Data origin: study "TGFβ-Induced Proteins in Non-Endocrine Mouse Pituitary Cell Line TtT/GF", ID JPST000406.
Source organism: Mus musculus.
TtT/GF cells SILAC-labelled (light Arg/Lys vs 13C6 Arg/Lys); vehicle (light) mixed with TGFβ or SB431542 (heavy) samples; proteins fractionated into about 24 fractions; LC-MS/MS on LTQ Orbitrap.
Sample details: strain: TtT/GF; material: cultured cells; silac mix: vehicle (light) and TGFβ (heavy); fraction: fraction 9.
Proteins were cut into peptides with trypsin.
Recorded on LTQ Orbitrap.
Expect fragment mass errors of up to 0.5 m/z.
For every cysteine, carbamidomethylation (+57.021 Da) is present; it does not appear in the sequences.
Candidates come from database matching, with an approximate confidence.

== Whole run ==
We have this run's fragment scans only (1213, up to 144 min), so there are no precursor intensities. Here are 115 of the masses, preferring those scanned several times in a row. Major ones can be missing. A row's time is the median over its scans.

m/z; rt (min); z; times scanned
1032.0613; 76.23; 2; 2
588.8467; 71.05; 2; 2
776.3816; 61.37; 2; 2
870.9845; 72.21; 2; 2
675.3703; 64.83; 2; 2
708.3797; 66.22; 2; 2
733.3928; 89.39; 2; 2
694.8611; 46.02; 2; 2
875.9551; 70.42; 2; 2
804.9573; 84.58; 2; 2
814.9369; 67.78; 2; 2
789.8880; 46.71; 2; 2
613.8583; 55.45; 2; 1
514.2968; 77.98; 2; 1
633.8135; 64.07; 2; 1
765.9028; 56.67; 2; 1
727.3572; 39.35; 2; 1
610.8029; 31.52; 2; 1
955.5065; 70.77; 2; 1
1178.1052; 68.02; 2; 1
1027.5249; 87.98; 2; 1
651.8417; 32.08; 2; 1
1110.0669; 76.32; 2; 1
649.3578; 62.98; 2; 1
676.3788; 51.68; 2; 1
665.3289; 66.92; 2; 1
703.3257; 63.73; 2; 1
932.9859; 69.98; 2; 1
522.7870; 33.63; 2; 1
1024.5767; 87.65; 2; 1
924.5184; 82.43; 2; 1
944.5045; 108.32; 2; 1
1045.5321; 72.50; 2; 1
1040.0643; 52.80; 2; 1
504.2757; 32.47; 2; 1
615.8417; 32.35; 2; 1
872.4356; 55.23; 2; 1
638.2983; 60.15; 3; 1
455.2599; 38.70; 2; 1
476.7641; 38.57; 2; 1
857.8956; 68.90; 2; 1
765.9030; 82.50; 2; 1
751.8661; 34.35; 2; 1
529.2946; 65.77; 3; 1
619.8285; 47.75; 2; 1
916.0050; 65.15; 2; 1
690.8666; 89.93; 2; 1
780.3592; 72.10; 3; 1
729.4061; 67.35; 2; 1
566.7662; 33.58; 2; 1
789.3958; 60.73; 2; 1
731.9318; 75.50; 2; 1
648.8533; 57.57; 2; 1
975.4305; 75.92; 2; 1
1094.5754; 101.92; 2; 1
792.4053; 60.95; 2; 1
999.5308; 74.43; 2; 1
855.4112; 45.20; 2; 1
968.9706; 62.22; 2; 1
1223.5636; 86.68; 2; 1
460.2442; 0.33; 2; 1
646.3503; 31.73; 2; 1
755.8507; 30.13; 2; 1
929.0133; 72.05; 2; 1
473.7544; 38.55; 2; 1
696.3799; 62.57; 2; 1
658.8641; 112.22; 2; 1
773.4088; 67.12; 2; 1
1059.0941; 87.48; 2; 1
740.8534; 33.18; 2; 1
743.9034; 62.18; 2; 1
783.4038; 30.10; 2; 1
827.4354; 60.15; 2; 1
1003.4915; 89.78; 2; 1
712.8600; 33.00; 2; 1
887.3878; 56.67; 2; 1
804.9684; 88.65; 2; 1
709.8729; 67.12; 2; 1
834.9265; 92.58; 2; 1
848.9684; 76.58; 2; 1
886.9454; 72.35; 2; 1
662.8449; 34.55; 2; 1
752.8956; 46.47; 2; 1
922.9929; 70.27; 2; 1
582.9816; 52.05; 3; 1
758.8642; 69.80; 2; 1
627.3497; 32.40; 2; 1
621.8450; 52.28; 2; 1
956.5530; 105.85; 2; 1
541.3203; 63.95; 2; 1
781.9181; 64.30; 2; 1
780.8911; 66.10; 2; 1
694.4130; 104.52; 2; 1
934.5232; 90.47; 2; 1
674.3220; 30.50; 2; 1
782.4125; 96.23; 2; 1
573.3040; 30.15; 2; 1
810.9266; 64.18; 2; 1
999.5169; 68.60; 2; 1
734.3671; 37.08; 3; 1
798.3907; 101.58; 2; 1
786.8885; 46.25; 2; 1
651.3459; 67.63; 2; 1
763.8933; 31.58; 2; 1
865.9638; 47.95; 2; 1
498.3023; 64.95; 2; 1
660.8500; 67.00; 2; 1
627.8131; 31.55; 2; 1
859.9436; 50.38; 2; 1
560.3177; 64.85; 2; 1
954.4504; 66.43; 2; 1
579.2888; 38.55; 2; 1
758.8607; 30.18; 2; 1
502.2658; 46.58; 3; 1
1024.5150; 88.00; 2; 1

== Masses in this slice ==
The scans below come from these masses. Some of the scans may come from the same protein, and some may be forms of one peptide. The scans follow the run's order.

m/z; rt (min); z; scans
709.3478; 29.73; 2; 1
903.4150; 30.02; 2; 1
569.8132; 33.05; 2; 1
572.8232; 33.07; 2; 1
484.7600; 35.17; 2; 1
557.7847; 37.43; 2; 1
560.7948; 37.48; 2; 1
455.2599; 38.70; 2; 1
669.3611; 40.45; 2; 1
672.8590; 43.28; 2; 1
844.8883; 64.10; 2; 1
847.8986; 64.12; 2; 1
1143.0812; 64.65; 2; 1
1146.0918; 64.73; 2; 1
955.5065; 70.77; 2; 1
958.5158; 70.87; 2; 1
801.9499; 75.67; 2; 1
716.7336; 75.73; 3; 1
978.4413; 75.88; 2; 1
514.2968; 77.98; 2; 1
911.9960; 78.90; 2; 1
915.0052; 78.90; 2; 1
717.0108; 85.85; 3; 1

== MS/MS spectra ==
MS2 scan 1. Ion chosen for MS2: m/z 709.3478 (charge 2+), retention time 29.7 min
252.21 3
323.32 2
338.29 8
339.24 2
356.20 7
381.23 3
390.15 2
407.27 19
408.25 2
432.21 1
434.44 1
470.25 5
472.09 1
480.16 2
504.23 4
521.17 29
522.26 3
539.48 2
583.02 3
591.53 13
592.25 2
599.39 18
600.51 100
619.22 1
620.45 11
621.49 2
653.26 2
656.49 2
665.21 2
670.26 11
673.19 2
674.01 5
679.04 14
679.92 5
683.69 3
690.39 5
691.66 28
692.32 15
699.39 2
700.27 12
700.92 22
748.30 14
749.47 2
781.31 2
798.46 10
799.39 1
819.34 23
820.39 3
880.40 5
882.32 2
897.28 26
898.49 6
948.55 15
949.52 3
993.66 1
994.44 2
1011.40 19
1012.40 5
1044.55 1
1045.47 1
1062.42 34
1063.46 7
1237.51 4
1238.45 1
Annotated peaks: 407.27 is y3, 521.17 is y4, 620.45 is y5, 748.30 is y6, 819.34 is y7, 948.55 is y8, 1062.42 is y9, 600.51 is y10²⁺, 674.01 is y11²⁺, 356.20 is b3, 470.25 is b4, 599.39 is b5, 670.26 is b6, 798.46 is b7, 897.28 is b8, 1011.40 is b9, 1237.51 is b11, 504.23 is y4-NH3, 591.53 is y10-H2O²⁺, 338.29 is b3-H2O, 880.40 is b8-NH3, 700.27 is precursor-H2O²⁺, 408.25 is y3 iso1, 522.26 is y4 iso1, 621.49 is y5 iso1, 749.47 is y6 iso1, 799.39 is b7 iso1, 820.39 is y7 iso1, 949.52 is y8 iso1, 1012.40 is b9 iso1, 1063.46 is y9 iso1, 1238.45 is b11 iso1
First choice: AFHNEAQVNPER[+6.0201] [0.99]
Source protein: T-complex protein 1 subunit alpha (Tcp1, P11983)

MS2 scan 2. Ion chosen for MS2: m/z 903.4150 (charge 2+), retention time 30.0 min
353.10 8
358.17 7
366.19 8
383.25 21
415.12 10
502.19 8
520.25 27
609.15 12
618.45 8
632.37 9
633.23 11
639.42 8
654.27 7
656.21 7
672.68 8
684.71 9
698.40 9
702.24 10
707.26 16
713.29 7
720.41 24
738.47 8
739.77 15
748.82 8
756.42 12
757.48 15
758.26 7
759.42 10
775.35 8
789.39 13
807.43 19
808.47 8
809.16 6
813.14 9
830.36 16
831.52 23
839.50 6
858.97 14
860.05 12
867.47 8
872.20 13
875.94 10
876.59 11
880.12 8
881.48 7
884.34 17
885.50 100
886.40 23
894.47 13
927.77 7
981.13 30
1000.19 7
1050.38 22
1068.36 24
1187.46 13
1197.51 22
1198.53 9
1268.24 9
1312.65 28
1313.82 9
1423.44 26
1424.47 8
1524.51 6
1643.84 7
Annotated peaks: 383.25 is y3, 520.25 is y4, 633.23 is y5, 720.41 is y6, 807.43 is y7, 1197.51 is y11, 1312.65 is y12, 707.26 is y13²⁺, 839.50 is y15²⁺, 609.15 is b6, 738.47 is b7, 1423.44 is b14, 1524.51 is b15, 366.19 is y3-NH3, 502.19 is y4-H2O, 789.39 is y7-H2O, 884.34 is a9, 1068.36 is y10 or b11-H2O, 808.47 is y7 iso1, 1198.53 is y11 iso1, 1313.82 is y12 iso1, 1424.47 is b14 iso1
First choice: AGYTTDESSSSSLHTTR[+6.0201] [0.99]
Source protein: RNA-binding protein FXR2 (Fxr2, Q9WVR4)

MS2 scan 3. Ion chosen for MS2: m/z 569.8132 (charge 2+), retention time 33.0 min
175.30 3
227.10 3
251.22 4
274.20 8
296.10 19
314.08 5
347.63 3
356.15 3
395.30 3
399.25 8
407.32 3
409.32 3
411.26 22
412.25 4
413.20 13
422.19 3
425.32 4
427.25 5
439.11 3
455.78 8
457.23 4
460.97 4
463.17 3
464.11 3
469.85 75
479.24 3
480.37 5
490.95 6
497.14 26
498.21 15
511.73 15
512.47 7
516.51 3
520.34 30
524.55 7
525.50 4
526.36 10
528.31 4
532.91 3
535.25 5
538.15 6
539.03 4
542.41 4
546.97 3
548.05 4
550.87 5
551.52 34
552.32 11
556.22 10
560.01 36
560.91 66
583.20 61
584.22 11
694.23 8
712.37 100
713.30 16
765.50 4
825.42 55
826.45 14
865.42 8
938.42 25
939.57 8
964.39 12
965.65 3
Annotated peaks: 175.30 is y1, 274.20 is y2, 411.26 is y3, 526.36 is y4, 583.20 is y5, 712.37 is y6, 825.42 is y7, 413.20 is y7²⁺, 938.42 is y8, 469.85 is y8²⁺, 520.34 is y9²⁺, 314.08 is b3, 427.25 is b4, 556.22 is b5, 865.42 is b8, 964.39 is b9, 694.23 is y6-H2O, 296.10 is b3-H2O, 409.32 is b4-H2O, 399.25 is a4, 528.31 is a5, 560.91 is precursor-H2O²⁺, 412.25 is y3 iso1, 584.22 is y5 iso1, 713.30 is y6 iso1, 826.45 is y7 iso1, 939.57 is y8 iso1
First choice: VTLLEGDHVR [0.99]
Source protein: Cold shock domain-containing protein E1 (Csde1, Q91W50)

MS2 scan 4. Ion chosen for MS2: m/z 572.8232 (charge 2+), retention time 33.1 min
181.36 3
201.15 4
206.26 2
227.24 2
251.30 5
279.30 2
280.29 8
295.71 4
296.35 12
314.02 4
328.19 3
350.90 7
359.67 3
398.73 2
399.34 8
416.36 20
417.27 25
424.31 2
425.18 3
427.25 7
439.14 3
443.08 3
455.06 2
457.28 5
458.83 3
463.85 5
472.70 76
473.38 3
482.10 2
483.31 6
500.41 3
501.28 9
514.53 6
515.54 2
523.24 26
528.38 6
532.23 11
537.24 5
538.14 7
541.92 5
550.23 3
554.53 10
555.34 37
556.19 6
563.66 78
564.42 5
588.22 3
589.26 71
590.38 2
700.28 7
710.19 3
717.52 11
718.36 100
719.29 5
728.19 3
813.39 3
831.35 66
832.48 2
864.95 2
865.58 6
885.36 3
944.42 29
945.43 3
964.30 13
Compared with scan 3, this peptide measures about 6.02 Da heavier. Recurring here: that scan's b3, b4, b8 and b9. Moved by the same mass: that scan's y2 to 280.29, y3 to 417.27, y4 to 532.23, y5 to 589.26, y6 to 718.36.
Annotated peaks: 280.29 is y2, 417.27 is y3, 532.23 is y4, 589.26 is y5, 718.36 is y6, 831.35 is y7, 416.36 is y7²⁺, 944.42 is y8, 472.70 is y8²⁺, 523.24 is y9²⁺, 201.15 is b2, 314.02 is b3, 427.25 is b4, 728.19 is b7, 865.58 is b8, 964.30 is b9, 813.39 is y7-H2O, 296.35 is b3-H2O, 563.66 is precursor-H2O²⁺, 590.38 is y5 iso1, 719.29 is y6 iso1, 832.48 is y7 iso1, 945.43 is y8 iso1
First choice: VTLLEGDHVR[+6.0201] [0.99]
Source protein: Cold shock domain-containing protein E1 (Csde1, Q91W50)

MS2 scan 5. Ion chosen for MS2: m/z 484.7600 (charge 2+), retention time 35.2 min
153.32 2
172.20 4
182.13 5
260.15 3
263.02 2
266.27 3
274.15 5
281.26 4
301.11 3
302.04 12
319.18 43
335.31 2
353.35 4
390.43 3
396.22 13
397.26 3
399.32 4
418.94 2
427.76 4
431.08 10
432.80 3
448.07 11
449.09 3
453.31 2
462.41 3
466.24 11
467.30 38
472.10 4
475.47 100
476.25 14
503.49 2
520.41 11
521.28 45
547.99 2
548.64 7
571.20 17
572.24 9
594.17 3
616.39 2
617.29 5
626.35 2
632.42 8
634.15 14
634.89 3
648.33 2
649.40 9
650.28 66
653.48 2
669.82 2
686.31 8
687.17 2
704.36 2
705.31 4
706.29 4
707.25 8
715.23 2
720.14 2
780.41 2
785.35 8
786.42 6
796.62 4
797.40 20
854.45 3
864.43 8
Annotated peaks: 266.27 is y2, 353.35 is y3, 521.28 is y5, 650.28 is y6, 797.40 is y7, 854.45 is y8, 172.20 is b2, 319.18 is b3, 448.07 is b4, 616.39 is b6, 632.42 is y6-H2O, 780.41 is y7-NH3, 301.11 is b3-H2O, 302.04 is b3-NH3, 431.08 is b4-NH3, 686.31 is b7-NH3, 475.47 is precursor-H2O²⁺, 449.09 is b4 iso1, 687.17 is b7-NH3 iso1
First choice: NGFEPASLK[+6.0201] [0.99]
Source protein: Myosin-9 (Myh9, Q8VDD5)

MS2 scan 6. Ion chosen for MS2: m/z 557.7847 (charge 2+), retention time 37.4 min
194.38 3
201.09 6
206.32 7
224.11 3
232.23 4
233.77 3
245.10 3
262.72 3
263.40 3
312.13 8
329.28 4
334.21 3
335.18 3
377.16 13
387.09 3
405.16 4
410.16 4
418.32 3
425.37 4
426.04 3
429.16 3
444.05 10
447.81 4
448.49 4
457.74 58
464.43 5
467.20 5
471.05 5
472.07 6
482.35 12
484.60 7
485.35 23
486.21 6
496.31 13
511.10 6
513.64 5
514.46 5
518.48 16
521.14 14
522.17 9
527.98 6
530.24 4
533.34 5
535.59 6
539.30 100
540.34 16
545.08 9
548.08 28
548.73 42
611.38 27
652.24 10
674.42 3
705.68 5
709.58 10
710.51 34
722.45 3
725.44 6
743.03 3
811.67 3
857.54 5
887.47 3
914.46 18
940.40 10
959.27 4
Annotated peaks: 312.13 is y2, 425.37 is y3, 496.31 is y4, 611.38 is y5, 710.51 is y6, 857.54 is y7, 914.46 is y8, 457.74 is y8²⁺, 201.09 is b2, 405.16 is b4, 940.40 is b9, 387.09 is b4-H2O, 377.16 is a4, 548.73 is precursor-H2O²⁺
First choice: AEGFVDALHR [0.99]
Source protein: Far upstream element (FUSE) binding protein 3 (Fubp3, Q3TIX6)

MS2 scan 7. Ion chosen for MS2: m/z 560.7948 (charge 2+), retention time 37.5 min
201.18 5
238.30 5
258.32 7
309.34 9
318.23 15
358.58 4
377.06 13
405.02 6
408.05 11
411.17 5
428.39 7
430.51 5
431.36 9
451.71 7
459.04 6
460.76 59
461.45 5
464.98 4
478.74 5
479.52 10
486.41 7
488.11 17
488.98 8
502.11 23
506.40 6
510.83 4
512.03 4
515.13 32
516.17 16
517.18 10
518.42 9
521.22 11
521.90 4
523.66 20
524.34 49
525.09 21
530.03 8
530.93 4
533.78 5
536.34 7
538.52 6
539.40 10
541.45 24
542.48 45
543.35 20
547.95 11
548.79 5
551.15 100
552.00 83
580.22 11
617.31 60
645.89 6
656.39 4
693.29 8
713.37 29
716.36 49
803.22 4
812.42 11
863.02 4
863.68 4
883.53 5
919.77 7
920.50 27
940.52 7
Relative to scan 6, the neutral mass is about 6.02 Da heavier. Recurring here: that scan's b2, b4 and b9. Moved by the same mass: that scan's y2 to 318.23, y3 to 431.36, y5 to 617.31, y6 to 716.36, y8 to 920.50.
Annotated peaks: 318.23 is y2, 431.36 is y3, 617.31 is y5, 309.34 is y5²⁺, 716.36 is y6, 920.50 is y8, 460.76 is y8²⁺, 201.18 is b2, 405.02 is b4, 803.22 is b8, 940.52 is b9, 377.06 is a4
First choice: AEGFVDALHR[+6.0201] [0.99]
Source protein: Far upstream element (FUSE) binding protein 3 (Fubp3, Q3TIX6)

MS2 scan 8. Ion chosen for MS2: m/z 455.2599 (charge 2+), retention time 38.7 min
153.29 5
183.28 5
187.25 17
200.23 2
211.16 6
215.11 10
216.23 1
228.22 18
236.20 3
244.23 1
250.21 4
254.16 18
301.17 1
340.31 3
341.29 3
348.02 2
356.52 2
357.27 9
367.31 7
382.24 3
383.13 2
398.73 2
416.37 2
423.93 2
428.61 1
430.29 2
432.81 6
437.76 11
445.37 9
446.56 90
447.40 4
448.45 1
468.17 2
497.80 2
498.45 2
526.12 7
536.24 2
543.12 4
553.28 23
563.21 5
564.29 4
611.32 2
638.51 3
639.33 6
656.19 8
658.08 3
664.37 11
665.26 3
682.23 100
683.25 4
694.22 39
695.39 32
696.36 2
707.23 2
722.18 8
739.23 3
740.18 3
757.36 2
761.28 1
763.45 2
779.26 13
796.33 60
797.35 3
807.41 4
Annotated peaks: 153.29 is y1, 254.16 is y2, 367.31 is y3, 553.28 is y4, 682.23 is y5, 796.33 is y6, 228.22 is b2, 357.27 is b3, 543.12 is b4, 656.19 is b5, 757.36 is b6, 236.20 is y2-H2O, 664.37 is y5-H2O, 779.26 is y6-NH3, 211.16 is b2-NH3, 340.31 is b3-NH3, 526.12 is b4-NH3, 639.33 is b5-NH3, 739.23 is b6-H2O, 446.56 is precursor-H2O²⁺, 683.25 is y5 iso1, 797.35 is y6 iso1
First choice: INEWLTK[+6.0201] [0.99]
Source protein: Caldesmon 1 (Cald1, E9QA15)

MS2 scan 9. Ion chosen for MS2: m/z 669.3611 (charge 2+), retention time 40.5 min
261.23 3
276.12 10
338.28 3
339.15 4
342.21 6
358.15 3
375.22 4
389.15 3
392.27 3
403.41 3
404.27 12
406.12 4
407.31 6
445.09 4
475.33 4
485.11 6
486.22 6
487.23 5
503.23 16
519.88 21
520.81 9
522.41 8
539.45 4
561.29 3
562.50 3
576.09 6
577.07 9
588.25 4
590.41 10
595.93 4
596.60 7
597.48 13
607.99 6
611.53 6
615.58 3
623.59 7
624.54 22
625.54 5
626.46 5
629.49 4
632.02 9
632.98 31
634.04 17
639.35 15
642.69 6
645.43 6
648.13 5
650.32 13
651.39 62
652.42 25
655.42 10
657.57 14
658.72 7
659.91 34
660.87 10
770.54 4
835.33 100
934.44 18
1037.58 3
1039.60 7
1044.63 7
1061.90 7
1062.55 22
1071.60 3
Annotated peaks: 338.28 is y3, 522.41 is y5, 835.33 is y8, 934.44 is y9, 1062.55 is y10, 276.12 is b2, 404.27 is b3, 503.23 is b4, 1071.60 is b10, 1044.63 is y10-H2O, 485.11 is b4-H2O, 486.22 is b4-NH3, 475.33 is a4, 659.91 is precursor-H2O²⁺
First choice: FQQVPTDALANK[+6.0201] [0.99]
Source protein: La-related protein 1 (Larp1, Q6ZQ58)

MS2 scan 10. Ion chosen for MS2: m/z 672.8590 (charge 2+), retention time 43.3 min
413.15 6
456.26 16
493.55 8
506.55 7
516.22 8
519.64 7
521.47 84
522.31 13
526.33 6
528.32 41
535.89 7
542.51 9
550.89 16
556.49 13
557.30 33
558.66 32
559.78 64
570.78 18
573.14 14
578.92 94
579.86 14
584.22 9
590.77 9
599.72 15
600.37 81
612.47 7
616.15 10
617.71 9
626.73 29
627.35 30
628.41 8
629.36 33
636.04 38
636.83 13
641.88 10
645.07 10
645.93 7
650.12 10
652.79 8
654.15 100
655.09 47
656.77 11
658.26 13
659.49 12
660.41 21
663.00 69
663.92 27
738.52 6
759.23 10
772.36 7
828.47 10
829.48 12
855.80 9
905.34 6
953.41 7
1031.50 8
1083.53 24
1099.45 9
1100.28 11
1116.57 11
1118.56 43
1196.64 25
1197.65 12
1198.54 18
Annotated peaks: 506.55 is y4, 772.36 is y6, 829.48 is y7, 1031.50 is y9, 1118.56 is y10, 559.78 is y10²⁺, 516.22 is b5, 573.14 is b6, 1099.45 is b10, 1198.54 is b11
First choice: LISSDGHEFIVK [0.90]
Source protein: Elongin-C (Eloc, P83940)

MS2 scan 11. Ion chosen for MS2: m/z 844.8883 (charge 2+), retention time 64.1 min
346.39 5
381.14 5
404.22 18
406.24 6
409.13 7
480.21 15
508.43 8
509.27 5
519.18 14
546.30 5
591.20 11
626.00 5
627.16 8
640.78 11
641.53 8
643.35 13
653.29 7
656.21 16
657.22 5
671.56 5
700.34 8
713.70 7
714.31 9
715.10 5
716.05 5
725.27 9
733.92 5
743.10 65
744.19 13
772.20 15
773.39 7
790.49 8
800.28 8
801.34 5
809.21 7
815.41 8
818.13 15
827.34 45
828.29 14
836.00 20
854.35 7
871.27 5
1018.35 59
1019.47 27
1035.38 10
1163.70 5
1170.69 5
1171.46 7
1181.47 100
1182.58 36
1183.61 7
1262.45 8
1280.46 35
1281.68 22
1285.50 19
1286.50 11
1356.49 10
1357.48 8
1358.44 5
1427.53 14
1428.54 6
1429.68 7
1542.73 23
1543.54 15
Annotated peaks: 404.22 is y4, 519.18 is y5, 656.21 is y6, 743.10 is y7, 871.27 is y8, 1018.35 is y9, 1181.47 is y10, 591.20 is y10²⁺, 1280.46 is y11, 640.78 is y11²⁺, 409.13 is b4, 1285.50 is b11, 1356.49 is b12, 725.27 is y7-H2O, 854.35 is y8-NH3, 1262.45 is y11-H2O, 653.29 is b6-H2O, 800.28 is b7-H2O, 381.14 is a4, 480.21 is a5, 643.35 is b11²⁺ or a6, 714.31 is y12²⁺ or b13²⁺, 1427.53 is y12 or b13, 836.00 is precursor-H2O²⁺, 657.22 is y6 iso1, 744.19 is y7 iso1, 801.34 is b7-H2O iso1, 1019.47 is y9 iso1, 1182.58 is y10 iso1, 1286.50 is b11 iso1, 1357.48 is b12 iso1
First choice: GFGFVYFQSHDAADK [0.99]
Source protein: Heterogeneous nuclear ribonucleoprotein A0 (Hnrnpa0, Q9CX86)

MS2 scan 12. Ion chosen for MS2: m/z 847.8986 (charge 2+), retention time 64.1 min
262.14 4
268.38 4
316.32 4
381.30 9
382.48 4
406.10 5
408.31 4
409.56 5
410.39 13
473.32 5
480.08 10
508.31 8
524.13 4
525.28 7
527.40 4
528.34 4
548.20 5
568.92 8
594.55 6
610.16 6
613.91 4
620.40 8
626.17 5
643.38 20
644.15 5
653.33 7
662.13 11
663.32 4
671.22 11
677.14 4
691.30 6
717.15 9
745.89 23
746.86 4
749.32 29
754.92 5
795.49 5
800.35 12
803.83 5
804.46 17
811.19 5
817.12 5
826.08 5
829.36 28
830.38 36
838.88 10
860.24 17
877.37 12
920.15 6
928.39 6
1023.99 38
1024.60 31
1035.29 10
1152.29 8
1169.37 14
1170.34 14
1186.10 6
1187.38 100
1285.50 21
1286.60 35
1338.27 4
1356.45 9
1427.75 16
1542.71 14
Compared with scan 11, this peptide measures about 6.02 Da heavier. Recurring here: that scan's b11 and b12. Shifted by that mass: scan 11's y4 to 410.39, y5 to 525.28, y6 to 662.13, y7 to 749.32, y8 to 877.37.
Annotated peaks: 410.39 is y4, 525.28 is y5, 662.13 is y6, 749.32 is y7, 877.37 is y8, 1023.99 is y9, 1187.38 is y10, 1286.60 is y11, 717.15 is y12²⁺, 745.89 is y13²⁺, 262.14 is b3, 508.31 is b5, 671.22 is b6, 1285.50 is b11, 1356.45 is b12, 1427.75 is b13, 1542.71 is b14, 860.24 is y8-NH3, 1169.37 is y10-H2O, 653.33 is b6-H2O, 800.35 is b7-H2O, 928.39 is b8-H2O, 381.30 is a4, 480.08 is a5, 643.38 is a6 or b11²⁺, 1170.34 is b10 or y10-NH3, 838.88 is precursor-H2O²⁺, 663.32 is y6 iso1
First choice: GFGFVYFQSHDAADK[+6.0201] [0.99]
Source protein: Heterogeneous nuclear ribonucleoprotein A0 (Hnrnpa0, Q9CX86)

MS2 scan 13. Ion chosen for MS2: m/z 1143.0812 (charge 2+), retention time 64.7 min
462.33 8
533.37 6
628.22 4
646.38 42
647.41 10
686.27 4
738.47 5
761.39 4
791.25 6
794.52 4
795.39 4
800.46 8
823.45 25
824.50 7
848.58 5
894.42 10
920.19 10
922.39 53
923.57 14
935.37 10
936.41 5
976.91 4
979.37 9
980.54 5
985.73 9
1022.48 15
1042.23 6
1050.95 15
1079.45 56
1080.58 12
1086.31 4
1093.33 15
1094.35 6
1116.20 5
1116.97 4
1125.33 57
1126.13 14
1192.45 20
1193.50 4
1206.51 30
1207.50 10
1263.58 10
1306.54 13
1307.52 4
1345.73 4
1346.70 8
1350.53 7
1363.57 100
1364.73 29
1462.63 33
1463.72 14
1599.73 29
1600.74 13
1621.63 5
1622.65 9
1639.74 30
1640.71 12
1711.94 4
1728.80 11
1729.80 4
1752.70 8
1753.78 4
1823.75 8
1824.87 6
Annotated peaks: 462.33 is y4, 533.37 is y5, 646.38 is y6, 761.39 is y7, 935.37 is y9, 1022.48 is y10, 1079.45 is y11, 1192.45 is y12, 1306.54 is y13, 1363.57 is y14, 1462.63 is y15, 1599.73 is y16, 800.46 is y16²⁺, 1728.80 is y17, 985.73 is y19²⁺, 1050.95 is y20²⁺, 686.27 is b6, 823.45 is b7, 922.39 is b8, 979.37 is b9, 1093.33 is b10, 1206.51 is b11, 1263.58 is b12, 1350.53 is b13, 1639.74 is b16, 1752.70 is b17, 1823.75 is b18, 628.22 is y6-H2O, 1345.73 is y14-H2O, 1621.63 is b16-H2O, 1622.65 is b16-NH3, 795.39 is a7, 894.42 is a8, 647.41 is y6 iso1, 824.50 is b7 iso1, 923.57 is b8 iso1, 936.41 is y9 iso1, 980.54 is b9 iso1, 1080.58 is y11 iso1, 1094.35 is b10 iso1, 1193.50 is y12 iso1, 1207.50 is b11 iso1, 1307.52 is y13 iso1, 1364.73 is y14 iso1, 1463.72 is y15 iso1, 1600.74 is y16 iso1, 1640.71 is b16 iso1, 1729.80 is y17 iso1, 1753.78 is b17 iso1, 1824.87 is b18 iso1
First choice: LAMLQEHVGNLGSSSDLASTVR [0.99]
Source protein: Cytoskeleton-associated protein 4 (Ckap4, Q8BMK4)

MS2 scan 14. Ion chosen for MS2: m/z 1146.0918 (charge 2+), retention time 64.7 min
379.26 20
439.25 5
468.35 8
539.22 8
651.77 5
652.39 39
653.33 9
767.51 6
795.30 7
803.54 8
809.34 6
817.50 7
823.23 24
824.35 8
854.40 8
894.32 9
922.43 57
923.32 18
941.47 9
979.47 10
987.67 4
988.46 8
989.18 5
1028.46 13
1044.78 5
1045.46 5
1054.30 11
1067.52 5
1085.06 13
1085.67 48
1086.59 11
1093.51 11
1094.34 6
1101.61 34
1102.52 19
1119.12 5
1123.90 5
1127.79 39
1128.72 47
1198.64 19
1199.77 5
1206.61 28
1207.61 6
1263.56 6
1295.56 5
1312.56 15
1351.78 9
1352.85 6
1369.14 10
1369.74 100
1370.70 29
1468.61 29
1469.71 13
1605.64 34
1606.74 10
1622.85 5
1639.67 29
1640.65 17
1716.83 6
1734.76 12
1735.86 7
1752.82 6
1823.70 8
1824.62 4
Relative to scan 13, the neutral mass is about 6.02 Da heavier. Shared peaks include scan 13's b8, b9, b10, b11, b12, b16, b17 and b18. Shifted by that mass: scan 13's y4 to 468.35, y6 to 652.39, y7 to 767.51, y9 to 941.47, y10 to 1028.46.
Annotated peaks: 468.35 is y4, 652.39 is y6, 767.51 is y7, 854.40 is y8, 941.47 is y9, 1028.46 is y10, 1085.67 is y11, 1198.64 is y12, 1312.56 is y13, 1369.74 is y14, 1468.61 is y15, 1605.64 is y16, 803.54 is y16²⁺, 1734.76 is y17, 988.46 is y19²⁺, 1054.30 is y20²⁺, 823.23 is b7, 922.43 is b8, 979.47 is b9, 1093.51 is b10, 1206.61 is b11, 1263.56 is b12, 1639.67 is b16, 1752.82 is b17, 1823.70 is b18, 1067.52 is y11-H2O, 1295.56 is y13-NH3, 1716.83 is y17-H2O, 1622.85 is b16-NH3, 795.30 is a7, 894.32 is a8, 653.33 is y6 iso1, 824.35 is b7 iso1, 923.32 is b8 iso1, 1086.59 is y11 iso1, 1094.34 is b10 iso1, 1199.77 is y12 iso1, 1207.61 is b11 iso1, 1370.70 is y14 iso1, 1469.71 is y15 iso1, 1606.74 is y16 iso1, 1640.65 is b16 iso1, 1824.62 is b18 iso1
First choice: LAMLQEHVGNLGSSSDLASTVR[+6.0201] [0.99]
Source protein: Cytoskeleton-associated protein 4 (Ckap4, Q8BMK4)

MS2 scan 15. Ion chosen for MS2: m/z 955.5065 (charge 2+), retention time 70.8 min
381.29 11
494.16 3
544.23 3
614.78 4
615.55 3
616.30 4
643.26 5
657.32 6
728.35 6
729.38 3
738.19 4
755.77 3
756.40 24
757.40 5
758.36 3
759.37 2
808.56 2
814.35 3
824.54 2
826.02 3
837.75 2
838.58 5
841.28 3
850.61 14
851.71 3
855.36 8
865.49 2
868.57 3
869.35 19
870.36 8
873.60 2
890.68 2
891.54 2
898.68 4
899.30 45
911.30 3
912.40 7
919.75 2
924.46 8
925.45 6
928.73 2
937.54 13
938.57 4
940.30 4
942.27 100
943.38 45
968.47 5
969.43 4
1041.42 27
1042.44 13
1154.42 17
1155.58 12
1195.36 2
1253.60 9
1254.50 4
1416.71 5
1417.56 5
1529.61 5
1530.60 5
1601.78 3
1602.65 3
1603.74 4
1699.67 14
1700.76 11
Annotated peaks: 381.29 is y3, 942.27 is y8, 1041.42 is y9, 1154.42 is y10, 1416.71 is y12, 1602.65 is y14, 1699.67 is y15, 850.61 is y15²⁺, 899.30 is y16²⁺, 494.16 is b5, 756.40 is b7, 869.35 is b8, 968.47 is b9, 1529.61 is b14, 924.46 is y8-H2O, 738.19 is b7-H2O, 728.35 is a7, 1253.60 is y11 or b12, 757.40 is b7 iso1, 870.36 is b8 iso1, 943.38 is y8 iso1, 1042.44 is y9 iso1, 1155.58 is y10 iso1, 1417.56 is y12 iso1, 1530.60 is b14 iso1, 1603.74 is y14 iso1, 1700.76 is y15 iso1
First choice: LPPGEYVLVPSTFEPHK [0.99]
Source protein: Calpain-2 catalytic subunit (Capn2, O08529)

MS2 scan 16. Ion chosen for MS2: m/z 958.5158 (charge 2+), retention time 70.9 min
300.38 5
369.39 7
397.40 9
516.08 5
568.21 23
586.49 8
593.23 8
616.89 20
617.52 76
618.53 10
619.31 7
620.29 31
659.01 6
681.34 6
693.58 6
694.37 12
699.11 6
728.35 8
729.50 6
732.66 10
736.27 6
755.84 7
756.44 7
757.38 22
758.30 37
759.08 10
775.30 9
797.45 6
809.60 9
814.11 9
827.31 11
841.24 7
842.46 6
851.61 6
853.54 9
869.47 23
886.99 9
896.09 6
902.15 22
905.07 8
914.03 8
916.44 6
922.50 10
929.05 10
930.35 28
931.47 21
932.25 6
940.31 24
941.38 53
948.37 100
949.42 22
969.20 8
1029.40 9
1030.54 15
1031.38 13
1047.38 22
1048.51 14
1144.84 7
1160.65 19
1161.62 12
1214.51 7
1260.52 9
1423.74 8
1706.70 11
Compared with scan 15, the neutral mass is about 6.02 Da heavier. Shared peaks include that scan's b7 and b8. Moved by the same mass, divided by the ion's charge: scan 15's y8 to 948.37, y9 to 1047.38, y10 to 1160.65, y15²⁺ to 853.54, y16²⁺ to 902.15.
Annotated peaks: 516.08 is y4, 948.37 is y8, 1047.38 is y9, 1160.65 is y10, 853.54 is y15²⁺, 902.15 is y16²⁺, 756.44 is b7, 869.47 is b8, 930.35 is y8-H2O, 1029.40 is y9-H2O, 1030.54 is y9-NH3, 728.35 is a7, 931.47 is y8-H2O iso1, 1048.51 is y9 iso1, 1161.62 is y10 iso1
First choice: LPPGEYVLVPSTFEPHK[+6.0201] [0.90]
Source protein: Calpain-2 catalytic subunit (Capn2, O08529)

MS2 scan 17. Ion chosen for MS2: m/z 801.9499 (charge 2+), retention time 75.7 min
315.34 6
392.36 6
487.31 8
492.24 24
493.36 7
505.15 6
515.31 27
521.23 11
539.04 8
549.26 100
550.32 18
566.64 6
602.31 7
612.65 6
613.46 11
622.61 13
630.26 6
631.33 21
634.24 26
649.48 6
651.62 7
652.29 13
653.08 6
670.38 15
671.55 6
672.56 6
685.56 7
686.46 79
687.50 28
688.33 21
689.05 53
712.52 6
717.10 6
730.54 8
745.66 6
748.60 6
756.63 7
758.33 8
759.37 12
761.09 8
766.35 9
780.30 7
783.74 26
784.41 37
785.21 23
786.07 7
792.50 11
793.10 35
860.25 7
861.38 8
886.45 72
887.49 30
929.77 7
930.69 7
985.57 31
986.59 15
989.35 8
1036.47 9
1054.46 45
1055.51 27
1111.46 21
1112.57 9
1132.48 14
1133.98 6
Annotated peaks: 492.24 is y4, 549.26 is y5, 686.46 is y6, 886.45 is y8, 985.57 is y9, 1132.48 is y10, 631.33 is y11²⁺, 689.05 is y12²⁺, 1054.46 is b9, 1111.46 is b10, 1036.47 is b9-H2O, 793.10 is precursor-H2O²⁺, 550.32 is y5 iso1, 687.50 is y6 iso1, 887.49 is y8 iso1, 986.59 is y9 iso1, 1055.51 is b9 iso1, 1112.57 is b10 iso1
First choice: LLDEFVSLHGPTLR[+6.0201] [0.99]
Source protein: Tubulin--tyrosine ligase-like protein 12 (Ttll12, Q3UDE2)

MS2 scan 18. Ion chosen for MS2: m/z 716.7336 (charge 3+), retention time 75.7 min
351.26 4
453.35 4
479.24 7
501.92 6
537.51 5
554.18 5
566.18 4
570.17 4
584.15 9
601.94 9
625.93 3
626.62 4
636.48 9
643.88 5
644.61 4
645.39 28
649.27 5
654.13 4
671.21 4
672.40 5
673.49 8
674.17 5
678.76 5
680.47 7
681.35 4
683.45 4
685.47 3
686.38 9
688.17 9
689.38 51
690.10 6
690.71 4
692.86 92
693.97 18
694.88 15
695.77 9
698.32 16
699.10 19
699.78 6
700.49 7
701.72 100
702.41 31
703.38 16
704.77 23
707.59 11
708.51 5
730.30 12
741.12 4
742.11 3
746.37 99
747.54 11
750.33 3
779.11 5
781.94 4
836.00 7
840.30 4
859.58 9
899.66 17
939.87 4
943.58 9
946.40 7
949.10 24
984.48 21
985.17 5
Annotated peaks: 351.26 is y3, 479.24 is y4, 689.38 is y6, 859.58 is y8, 946.40 is y9, 673.49 is y13²⁺, 750.33 is y15²⁺, 649.27 is b6, 501.92 is b10²⁺, 601.94 is b12²⁺, 645.39 is b13²⁺, 730.30 is b15²⁺, 899.66 is b18²⁺, 949.10 is b19²⁺, 636.48 is b13-H2O²⁺, 692.86 is b14-H2O²⁺ or y14-H2O²⁺, 701.72 is y14²⁺ or b14²⁺, 746.37 is y7 or b7, 984.48 is b20²⁺ or b10-H2O
First choice: GIHVEIPGAQAESLGPLQVAR[+6.0201] [0.99]
Source protein: Electron transfer flavoprotein subunit beta (Etfb, Q9DCW4)

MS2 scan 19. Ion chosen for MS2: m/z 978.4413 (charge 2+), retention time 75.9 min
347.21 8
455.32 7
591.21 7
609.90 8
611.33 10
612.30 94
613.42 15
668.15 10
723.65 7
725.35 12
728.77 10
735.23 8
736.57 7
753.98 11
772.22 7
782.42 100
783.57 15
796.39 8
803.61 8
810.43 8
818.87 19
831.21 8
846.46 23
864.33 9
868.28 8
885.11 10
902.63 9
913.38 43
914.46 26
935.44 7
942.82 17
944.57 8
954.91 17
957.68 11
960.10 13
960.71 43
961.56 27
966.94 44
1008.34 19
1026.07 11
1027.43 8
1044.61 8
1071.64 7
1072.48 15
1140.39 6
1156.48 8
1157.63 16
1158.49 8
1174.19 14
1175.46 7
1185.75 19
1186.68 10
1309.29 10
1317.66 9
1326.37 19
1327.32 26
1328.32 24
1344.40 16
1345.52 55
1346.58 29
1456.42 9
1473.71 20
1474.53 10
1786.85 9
Annotated peaks: 612.30 is y5, 725.35 is y6, 782.42 is y7, 913.38 is y8, 1071.64 is y10, 1185.75 is y11, 1345.52 is y12, 1473.71 is y13, 818.87 is y14²⁺, 611.33 is b5, 885.11 is b7, 1174.19 is b10, 1344.40 is b12, 753.98 is b6-NH3, 868.28 is b7-NH3, 1156.48 is b10-H2O, 1326.37 is b12-H2O, 455.32 is a4, 613.42 is y5 iso1, 783.57 is y7 iso1, 914.46 is y8 iso1, 1186.68 is y11 iso1, 1346.58 is y12 iso1, 1474.53 is y13 iso1
First choice: FGDYQCNSAMGISQMLK[+6.0201] [0.99]
Source protein: Arginine--tRNA ligase, cytoplasmic (Rars1, Q9D0I9)

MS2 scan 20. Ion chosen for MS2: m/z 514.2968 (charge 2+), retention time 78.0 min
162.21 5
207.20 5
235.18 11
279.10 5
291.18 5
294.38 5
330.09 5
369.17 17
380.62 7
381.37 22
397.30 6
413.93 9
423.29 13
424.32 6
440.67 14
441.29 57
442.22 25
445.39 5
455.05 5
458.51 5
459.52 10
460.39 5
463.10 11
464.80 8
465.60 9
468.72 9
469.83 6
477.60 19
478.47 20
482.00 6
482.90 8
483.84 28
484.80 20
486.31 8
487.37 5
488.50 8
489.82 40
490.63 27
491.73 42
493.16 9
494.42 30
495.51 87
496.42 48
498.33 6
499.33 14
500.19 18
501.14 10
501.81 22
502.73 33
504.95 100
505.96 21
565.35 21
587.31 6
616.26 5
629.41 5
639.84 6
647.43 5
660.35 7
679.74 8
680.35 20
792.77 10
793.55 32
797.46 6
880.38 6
Annotated peaks: 294.38 is y2, 381.37 is y3, 494.42 is y4, 565.35 is y5, 680.35 is y6, 793.55 is y7, 397.30 is y7²⁺, 235.18 is b2, 463.10 is b4, 647.43 is b6, 330.09 is b3-H2O, 445.39 is b4-H2O, 629.41 is b6-H2O, 207.20 is a2, 504.95 is precursor-H2O²⁺
First choice: FSLDALSLR[+6.0201] [0.99]
Source protein: Cytoplasmic dynein 1 light intermediate chain 1 (Dync1li1, Q8R1Q8)

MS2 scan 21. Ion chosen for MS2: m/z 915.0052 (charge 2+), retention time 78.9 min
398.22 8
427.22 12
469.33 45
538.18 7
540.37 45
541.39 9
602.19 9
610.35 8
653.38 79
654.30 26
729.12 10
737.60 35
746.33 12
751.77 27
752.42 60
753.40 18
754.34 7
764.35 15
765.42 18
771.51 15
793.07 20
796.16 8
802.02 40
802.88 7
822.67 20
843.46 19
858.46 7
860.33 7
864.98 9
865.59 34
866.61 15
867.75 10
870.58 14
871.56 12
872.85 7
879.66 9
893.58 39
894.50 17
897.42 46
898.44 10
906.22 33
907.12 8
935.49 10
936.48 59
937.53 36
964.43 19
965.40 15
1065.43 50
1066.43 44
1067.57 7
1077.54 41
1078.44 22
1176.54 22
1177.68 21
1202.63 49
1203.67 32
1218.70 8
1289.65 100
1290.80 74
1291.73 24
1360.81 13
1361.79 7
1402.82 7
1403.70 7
Annotated peaks: 398.22 is y3, 469.33 is y4, 653.38 is y6, 752.42 is y7, 865.59 is y8, 936.48 is y9, 1065.43 is y10, 1202.63 is y11, 602.19 is y11²⁺, 1289.65 is y12, 1402.82 is y13, 737.60 is y14²⁺, 802.02 is y15²⁺, 858.46 is y16²⁺, 427.22 is b4, 764.35 is b7, 893.58 is b8, 964.43 is b9, 1077.54 is b10, 1176.54 is b11, 1360.81 is b13, 793.07 is y15-H2O²⁺, 610.35 is b6-NH3, 746.33 is b7-H2O, 540.37 is b5 or y5, 906.22 is precursor-H2O²⁺, 654.30 is y6 iso1, 753.40 is y7 iso1, 866.61 is y8 iso1, 894.50 is b8 iso1, 937.53 is y9 iso1, 1078.44 is b10 iso1, 1203.67 is y11 iso1, 1290.80 is y12 iso1, 1361.79 is b13 iso1, 1403.70 is y13 iso1
First choice: LIEALSHEAIVLAACGR[+6.0201] [0.99]
Source protein: Protein RCC2 (Rcc2, Q8BK67)

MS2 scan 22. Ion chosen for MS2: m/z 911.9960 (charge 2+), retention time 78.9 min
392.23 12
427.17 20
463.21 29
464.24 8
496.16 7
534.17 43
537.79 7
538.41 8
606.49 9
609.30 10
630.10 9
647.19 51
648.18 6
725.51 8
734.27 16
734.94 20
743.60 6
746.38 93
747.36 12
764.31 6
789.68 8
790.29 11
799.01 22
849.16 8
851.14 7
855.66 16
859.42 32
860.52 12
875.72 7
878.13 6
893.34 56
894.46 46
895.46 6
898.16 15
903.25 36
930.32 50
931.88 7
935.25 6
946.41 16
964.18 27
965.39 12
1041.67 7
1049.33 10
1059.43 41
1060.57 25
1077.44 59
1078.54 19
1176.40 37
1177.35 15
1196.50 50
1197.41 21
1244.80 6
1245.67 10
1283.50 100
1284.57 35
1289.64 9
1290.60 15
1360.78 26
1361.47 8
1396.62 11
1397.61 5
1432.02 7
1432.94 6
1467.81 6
Relative to scan 21, the neutral mass is about 6.02 Da lighter. Shared peaks include scan 21's b4, b7, b8, b10, b11 and b13. Moved by the same mass: that scan's y3 to 392.23, y4 to 463.21, y6 to 647.19, y8 to 859.42, y9 to 930.32.
Annotated peaks: 392.23 is y3, 463.21 is y4, 534.17 is y5, 647.19 is y6, 859.42 is y8, 930.32 is y9, 1059.43 is y10, 1196.50 is y11, 1283.50 is y12, 1396.62 is y13, 734.27 is y14²⁺, 799.01 is y15²⁺, 855.66 is y16²⁺, 427.17 is b4, 764.31 is b7, 893.34 is b8, 1077.44 is b10, 1176.40 is b11, 1289.64 is b12, 1360.78 is b13, 630.10 is y6-NH3, 725.51 is y14-H2O²⁺, 609.30 is b6-H2O, 946.41 is b9-H2O, 746.38 is y7 or b7-H2O, 903.25 is precursor-H2O²⁺, 464.24 is y4 iso1, 648.18 is y6 iso1, 860.52 is y8 iso1, 1060.57 is y10 iso1, 1078.54 is b10 iso1, 1177.35 is b11 iso1, 1197.41 is y11 iso1, 1284.57 is y12 iso1, 1397.61 is y13 iso1
First choice: LIEALSHEAIVLAACGR [0.99]
Source protein: Protein RCC2 (Rcc2, Q8BK67)

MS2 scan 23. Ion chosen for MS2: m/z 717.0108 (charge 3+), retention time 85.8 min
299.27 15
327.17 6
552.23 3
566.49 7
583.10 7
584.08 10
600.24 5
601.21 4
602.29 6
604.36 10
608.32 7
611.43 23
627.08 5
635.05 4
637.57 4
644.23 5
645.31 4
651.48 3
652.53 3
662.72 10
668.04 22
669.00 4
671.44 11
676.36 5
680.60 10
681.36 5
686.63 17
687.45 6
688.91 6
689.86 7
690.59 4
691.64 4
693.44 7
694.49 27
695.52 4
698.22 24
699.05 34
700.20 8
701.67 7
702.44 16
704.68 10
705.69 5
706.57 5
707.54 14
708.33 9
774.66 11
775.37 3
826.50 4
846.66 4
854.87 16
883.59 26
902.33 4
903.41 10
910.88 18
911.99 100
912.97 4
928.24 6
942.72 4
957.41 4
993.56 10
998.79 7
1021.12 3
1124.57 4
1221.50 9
Annotated peaks: 604.36 is y6, 1124.57 is y10, 1221.50 is y11, 611.43 is y11²⁺, 668.04 is y12²⁺, 854.87 is y15²⁺, 911.99 is y16²⁺, 993.56 is y17²⁺, 662.72 is y17³⁺, 327.17 is b2, 928.24 is b7, 583.10 is b4-H2O, 584.08 is b4-NH3, 698.22 is b5-H2O, 699.05 is b5-NH3, 299.27 is a2, 903.41 is y16-NH3²⁺ or y16-H2O²⁺, 700.20 is b5-NH3 iso1
First choice: YYNCDVLPFMEIGSVAHK[+6.0201] [0.99]
Source protein: Protein wntless homolog (Wls, Q6DID7)

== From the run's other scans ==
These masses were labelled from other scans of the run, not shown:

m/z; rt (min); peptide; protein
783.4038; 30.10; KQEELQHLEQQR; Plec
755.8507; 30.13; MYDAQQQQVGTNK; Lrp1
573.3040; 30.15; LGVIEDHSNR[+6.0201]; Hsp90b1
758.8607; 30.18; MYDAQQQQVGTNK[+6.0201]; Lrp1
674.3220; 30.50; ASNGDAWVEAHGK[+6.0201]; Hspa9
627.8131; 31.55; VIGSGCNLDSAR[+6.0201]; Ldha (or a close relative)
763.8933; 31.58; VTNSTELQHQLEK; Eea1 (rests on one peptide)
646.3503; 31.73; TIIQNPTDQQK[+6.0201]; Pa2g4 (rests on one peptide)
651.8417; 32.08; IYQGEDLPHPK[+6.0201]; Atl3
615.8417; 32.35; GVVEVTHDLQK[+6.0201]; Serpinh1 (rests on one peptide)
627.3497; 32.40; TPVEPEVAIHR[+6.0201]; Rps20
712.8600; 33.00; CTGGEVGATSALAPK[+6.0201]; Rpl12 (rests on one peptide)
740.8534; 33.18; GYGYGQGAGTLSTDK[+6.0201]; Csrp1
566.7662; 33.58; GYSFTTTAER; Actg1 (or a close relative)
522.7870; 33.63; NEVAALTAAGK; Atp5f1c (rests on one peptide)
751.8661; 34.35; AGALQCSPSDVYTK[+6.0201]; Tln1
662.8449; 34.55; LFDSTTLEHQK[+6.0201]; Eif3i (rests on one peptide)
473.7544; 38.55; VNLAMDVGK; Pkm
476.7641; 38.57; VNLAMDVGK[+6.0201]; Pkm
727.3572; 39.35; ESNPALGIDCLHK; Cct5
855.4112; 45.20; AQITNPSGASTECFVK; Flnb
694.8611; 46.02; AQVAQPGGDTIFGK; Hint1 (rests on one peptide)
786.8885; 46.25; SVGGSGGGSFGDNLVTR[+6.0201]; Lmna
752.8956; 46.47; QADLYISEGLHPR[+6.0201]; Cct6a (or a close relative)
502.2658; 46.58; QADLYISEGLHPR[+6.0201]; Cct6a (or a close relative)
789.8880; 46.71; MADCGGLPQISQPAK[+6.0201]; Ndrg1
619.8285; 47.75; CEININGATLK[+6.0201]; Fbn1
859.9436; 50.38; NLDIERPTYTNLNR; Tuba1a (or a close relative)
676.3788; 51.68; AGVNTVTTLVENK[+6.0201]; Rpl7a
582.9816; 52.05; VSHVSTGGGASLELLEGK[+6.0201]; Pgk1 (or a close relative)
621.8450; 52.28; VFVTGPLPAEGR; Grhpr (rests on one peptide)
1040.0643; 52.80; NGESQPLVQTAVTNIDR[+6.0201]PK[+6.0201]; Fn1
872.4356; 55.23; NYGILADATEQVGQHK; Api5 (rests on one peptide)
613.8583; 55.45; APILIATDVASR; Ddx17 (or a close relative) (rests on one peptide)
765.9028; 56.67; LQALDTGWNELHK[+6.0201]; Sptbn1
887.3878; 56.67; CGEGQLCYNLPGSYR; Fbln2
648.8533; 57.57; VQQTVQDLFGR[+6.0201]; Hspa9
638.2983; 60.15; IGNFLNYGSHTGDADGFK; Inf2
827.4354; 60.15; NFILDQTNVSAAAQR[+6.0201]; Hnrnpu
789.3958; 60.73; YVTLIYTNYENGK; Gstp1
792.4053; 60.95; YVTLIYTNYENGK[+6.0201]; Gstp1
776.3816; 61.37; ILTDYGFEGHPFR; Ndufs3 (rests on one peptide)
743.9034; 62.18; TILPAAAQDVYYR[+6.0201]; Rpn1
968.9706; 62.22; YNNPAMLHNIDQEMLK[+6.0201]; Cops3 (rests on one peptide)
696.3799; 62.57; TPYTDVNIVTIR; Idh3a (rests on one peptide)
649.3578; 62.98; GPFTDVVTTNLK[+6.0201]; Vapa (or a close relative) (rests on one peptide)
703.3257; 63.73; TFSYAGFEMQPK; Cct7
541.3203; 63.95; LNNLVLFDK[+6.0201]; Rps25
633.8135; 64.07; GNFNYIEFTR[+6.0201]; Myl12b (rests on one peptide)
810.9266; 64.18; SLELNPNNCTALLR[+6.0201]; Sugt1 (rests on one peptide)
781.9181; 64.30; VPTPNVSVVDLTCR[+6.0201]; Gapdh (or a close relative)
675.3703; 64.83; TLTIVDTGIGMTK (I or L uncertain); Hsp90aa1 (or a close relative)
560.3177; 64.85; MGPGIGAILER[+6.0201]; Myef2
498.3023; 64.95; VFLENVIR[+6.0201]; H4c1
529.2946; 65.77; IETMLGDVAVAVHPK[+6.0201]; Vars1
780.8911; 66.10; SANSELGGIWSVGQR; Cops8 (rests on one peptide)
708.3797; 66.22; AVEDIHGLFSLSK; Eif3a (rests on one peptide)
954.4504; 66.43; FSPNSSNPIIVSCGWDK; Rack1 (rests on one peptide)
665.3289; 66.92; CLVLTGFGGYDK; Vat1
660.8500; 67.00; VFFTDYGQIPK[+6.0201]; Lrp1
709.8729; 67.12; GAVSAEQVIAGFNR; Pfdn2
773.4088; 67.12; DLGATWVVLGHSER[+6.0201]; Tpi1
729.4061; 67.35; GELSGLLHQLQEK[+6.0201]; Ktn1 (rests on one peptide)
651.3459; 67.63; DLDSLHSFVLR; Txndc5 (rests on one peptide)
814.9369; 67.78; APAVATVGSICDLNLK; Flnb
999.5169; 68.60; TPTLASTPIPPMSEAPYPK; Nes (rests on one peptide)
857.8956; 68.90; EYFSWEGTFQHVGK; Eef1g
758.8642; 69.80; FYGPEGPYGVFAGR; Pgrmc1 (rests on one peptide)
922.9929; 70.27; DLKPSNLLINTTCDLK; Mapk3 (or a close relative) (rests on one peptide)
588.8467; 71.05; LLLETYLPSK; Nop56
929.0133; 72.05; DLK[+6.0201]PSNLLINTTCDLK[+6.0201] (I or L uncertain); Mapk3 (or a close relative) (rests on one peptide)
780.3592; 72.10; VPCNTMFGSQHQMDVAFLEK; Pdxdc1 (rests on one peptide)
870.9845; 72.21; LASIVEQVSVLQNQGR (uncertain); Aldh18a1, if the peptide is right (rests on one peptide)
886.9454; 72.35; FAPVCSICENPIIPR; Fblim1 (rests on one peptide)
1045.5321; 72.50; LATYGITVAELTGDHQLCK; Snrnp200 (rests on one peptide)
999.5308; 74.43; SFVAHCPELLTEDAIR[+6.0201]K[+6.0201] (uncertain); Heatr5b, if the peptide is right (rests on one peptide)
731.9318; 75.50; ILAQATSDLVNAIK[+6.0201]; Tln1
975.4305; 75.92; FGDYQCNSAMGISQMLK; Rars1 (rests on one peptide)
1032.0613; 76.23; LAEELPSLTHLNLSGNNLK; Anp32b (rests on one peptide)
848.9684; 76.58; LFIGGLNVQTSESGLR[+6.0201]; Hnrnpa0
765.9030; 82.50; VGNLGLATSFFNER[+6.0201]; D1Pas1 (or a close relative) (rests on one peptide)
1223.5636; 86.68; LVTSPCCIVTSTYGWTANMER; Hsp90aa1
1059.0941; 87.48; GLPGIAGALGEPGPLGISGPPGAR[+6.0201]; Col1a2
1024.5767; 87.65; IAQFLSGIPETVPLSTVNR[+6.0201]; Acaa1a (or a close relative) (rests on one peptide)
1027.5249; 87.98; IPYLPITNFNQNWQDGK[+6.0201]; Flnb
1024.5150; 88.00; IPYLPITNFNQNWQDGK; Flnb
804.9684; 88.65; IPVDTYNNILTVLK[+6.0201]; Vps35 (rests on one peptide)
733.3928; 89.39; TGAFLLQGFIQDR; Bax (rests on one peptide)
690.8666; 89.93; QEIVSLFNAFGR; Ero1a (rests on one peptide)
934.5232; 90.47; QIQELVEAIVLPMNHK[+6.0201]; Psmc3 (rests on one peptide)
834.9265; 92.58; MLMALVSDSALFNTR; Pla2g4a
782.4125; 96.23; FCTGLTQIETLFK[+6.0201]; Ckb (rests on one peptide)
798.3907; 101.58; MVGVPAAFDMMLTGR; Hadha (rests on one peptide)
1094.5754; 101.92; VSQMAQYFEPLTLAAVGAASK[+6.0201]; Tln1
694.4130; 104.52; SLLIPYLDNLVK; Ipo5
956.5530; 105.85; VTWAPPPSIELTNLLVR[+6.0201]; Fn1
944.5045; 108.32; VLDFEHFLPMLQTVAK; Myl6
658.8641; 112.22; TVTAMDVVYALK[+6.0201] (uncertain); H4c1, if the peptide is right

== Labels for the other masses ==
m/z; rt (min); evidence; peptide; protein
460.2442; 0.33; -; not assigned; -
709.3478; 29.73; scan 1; AFHNEAQVNPER[+6.0201]; Tcp1
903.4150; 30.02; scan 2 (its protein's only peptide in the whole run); AGYTTDESSSSSLHTTR[+6.0201]; Fxr2 (rests on one peptide)
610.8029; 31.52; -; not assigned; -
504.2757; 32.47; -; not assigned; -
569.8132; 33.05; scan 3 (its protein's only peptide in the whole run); VTLLEGDHVR; Csde1 (rests on one peptide)
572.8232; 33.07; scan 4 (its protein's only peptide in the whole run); VTLLEGDHVR[+6.0201]; Csde1 (rests on one peptide)
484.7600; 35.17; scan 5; NGFEPASLK[+6.0201]; Myh9
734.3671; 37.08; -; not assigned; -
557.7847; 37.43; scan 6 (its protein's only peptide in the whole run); AEGFVDALHR; Fubp3 (rests on one peptide)
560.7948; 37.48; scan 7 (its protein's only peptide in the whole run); AEGFVDALHR[+6.0201]; Fubp3 (rests on one peptide)
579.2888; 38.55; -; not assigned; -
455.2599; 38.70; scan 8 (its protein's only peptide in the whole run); INEWLTK[+6.0201]; Cald1 (rests on one peptide)
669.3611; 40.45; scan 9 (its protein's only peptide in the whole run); FQQVPTDALANK[+6.0201]; Larp1 (rests on one peptide)
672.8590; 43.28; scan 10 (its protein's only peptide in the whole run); LISSDGHEFIVK; Eloc (rests on one peptide)
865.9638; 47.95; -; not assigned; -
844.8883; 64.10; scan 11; GFGFVYFQSHDAADK; Hnrnpa0
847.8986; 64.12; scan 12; GFGFVYFQSHDAADK[+6.0201]; Hnrnpa0
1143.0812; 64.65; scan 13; LAMLQEHVGNLGSSSDLASTVR; Ckap4
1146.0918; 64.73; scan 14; LAMLQEHVGNLGSSSDLASTVR[+6.0201]; Ckap4
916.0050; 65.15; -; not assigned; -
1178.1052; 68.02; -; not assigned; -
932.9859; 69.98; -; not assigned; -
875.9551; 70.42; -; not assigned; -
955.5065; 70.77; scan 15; LPPGEYVLVPSTFEPHK; Capn2
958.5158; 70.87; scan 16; LPPGEYVLVPSTFEPHK[+6.0201]; Capn2
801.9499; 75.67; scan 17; LLDEFVSLHGPTLR[+6.0201]; Ttll12
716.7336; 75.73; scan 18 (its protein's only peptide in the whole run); GIHVEIPGAQAESLGPLQVAR[+6.0201]; Etfb (rests on one peptide)
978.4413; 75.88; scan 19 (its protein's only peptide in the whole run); FGDYQCNSAMGISQMLK[+6.0201]; Rars1 (rests on one peptide)
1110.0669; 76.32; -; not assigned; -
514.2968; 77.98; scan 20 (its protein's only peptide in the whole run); FSLDALSLR[+6.0201]; Dync1li1 (rests on one peptide)
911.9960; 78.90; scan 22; LIEALSHEAIVLAACGR; Rcc2
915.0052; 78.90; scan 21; LIEALSHEAIVLAACGR[+6.0201]; Rcc2
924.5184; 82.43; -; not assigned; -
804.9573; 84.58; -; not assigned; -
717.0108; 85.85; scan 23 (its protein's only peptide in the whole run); YYNCDVLPFMEIGSVAHK[+6.0201]; Wls (rests on one peptide)
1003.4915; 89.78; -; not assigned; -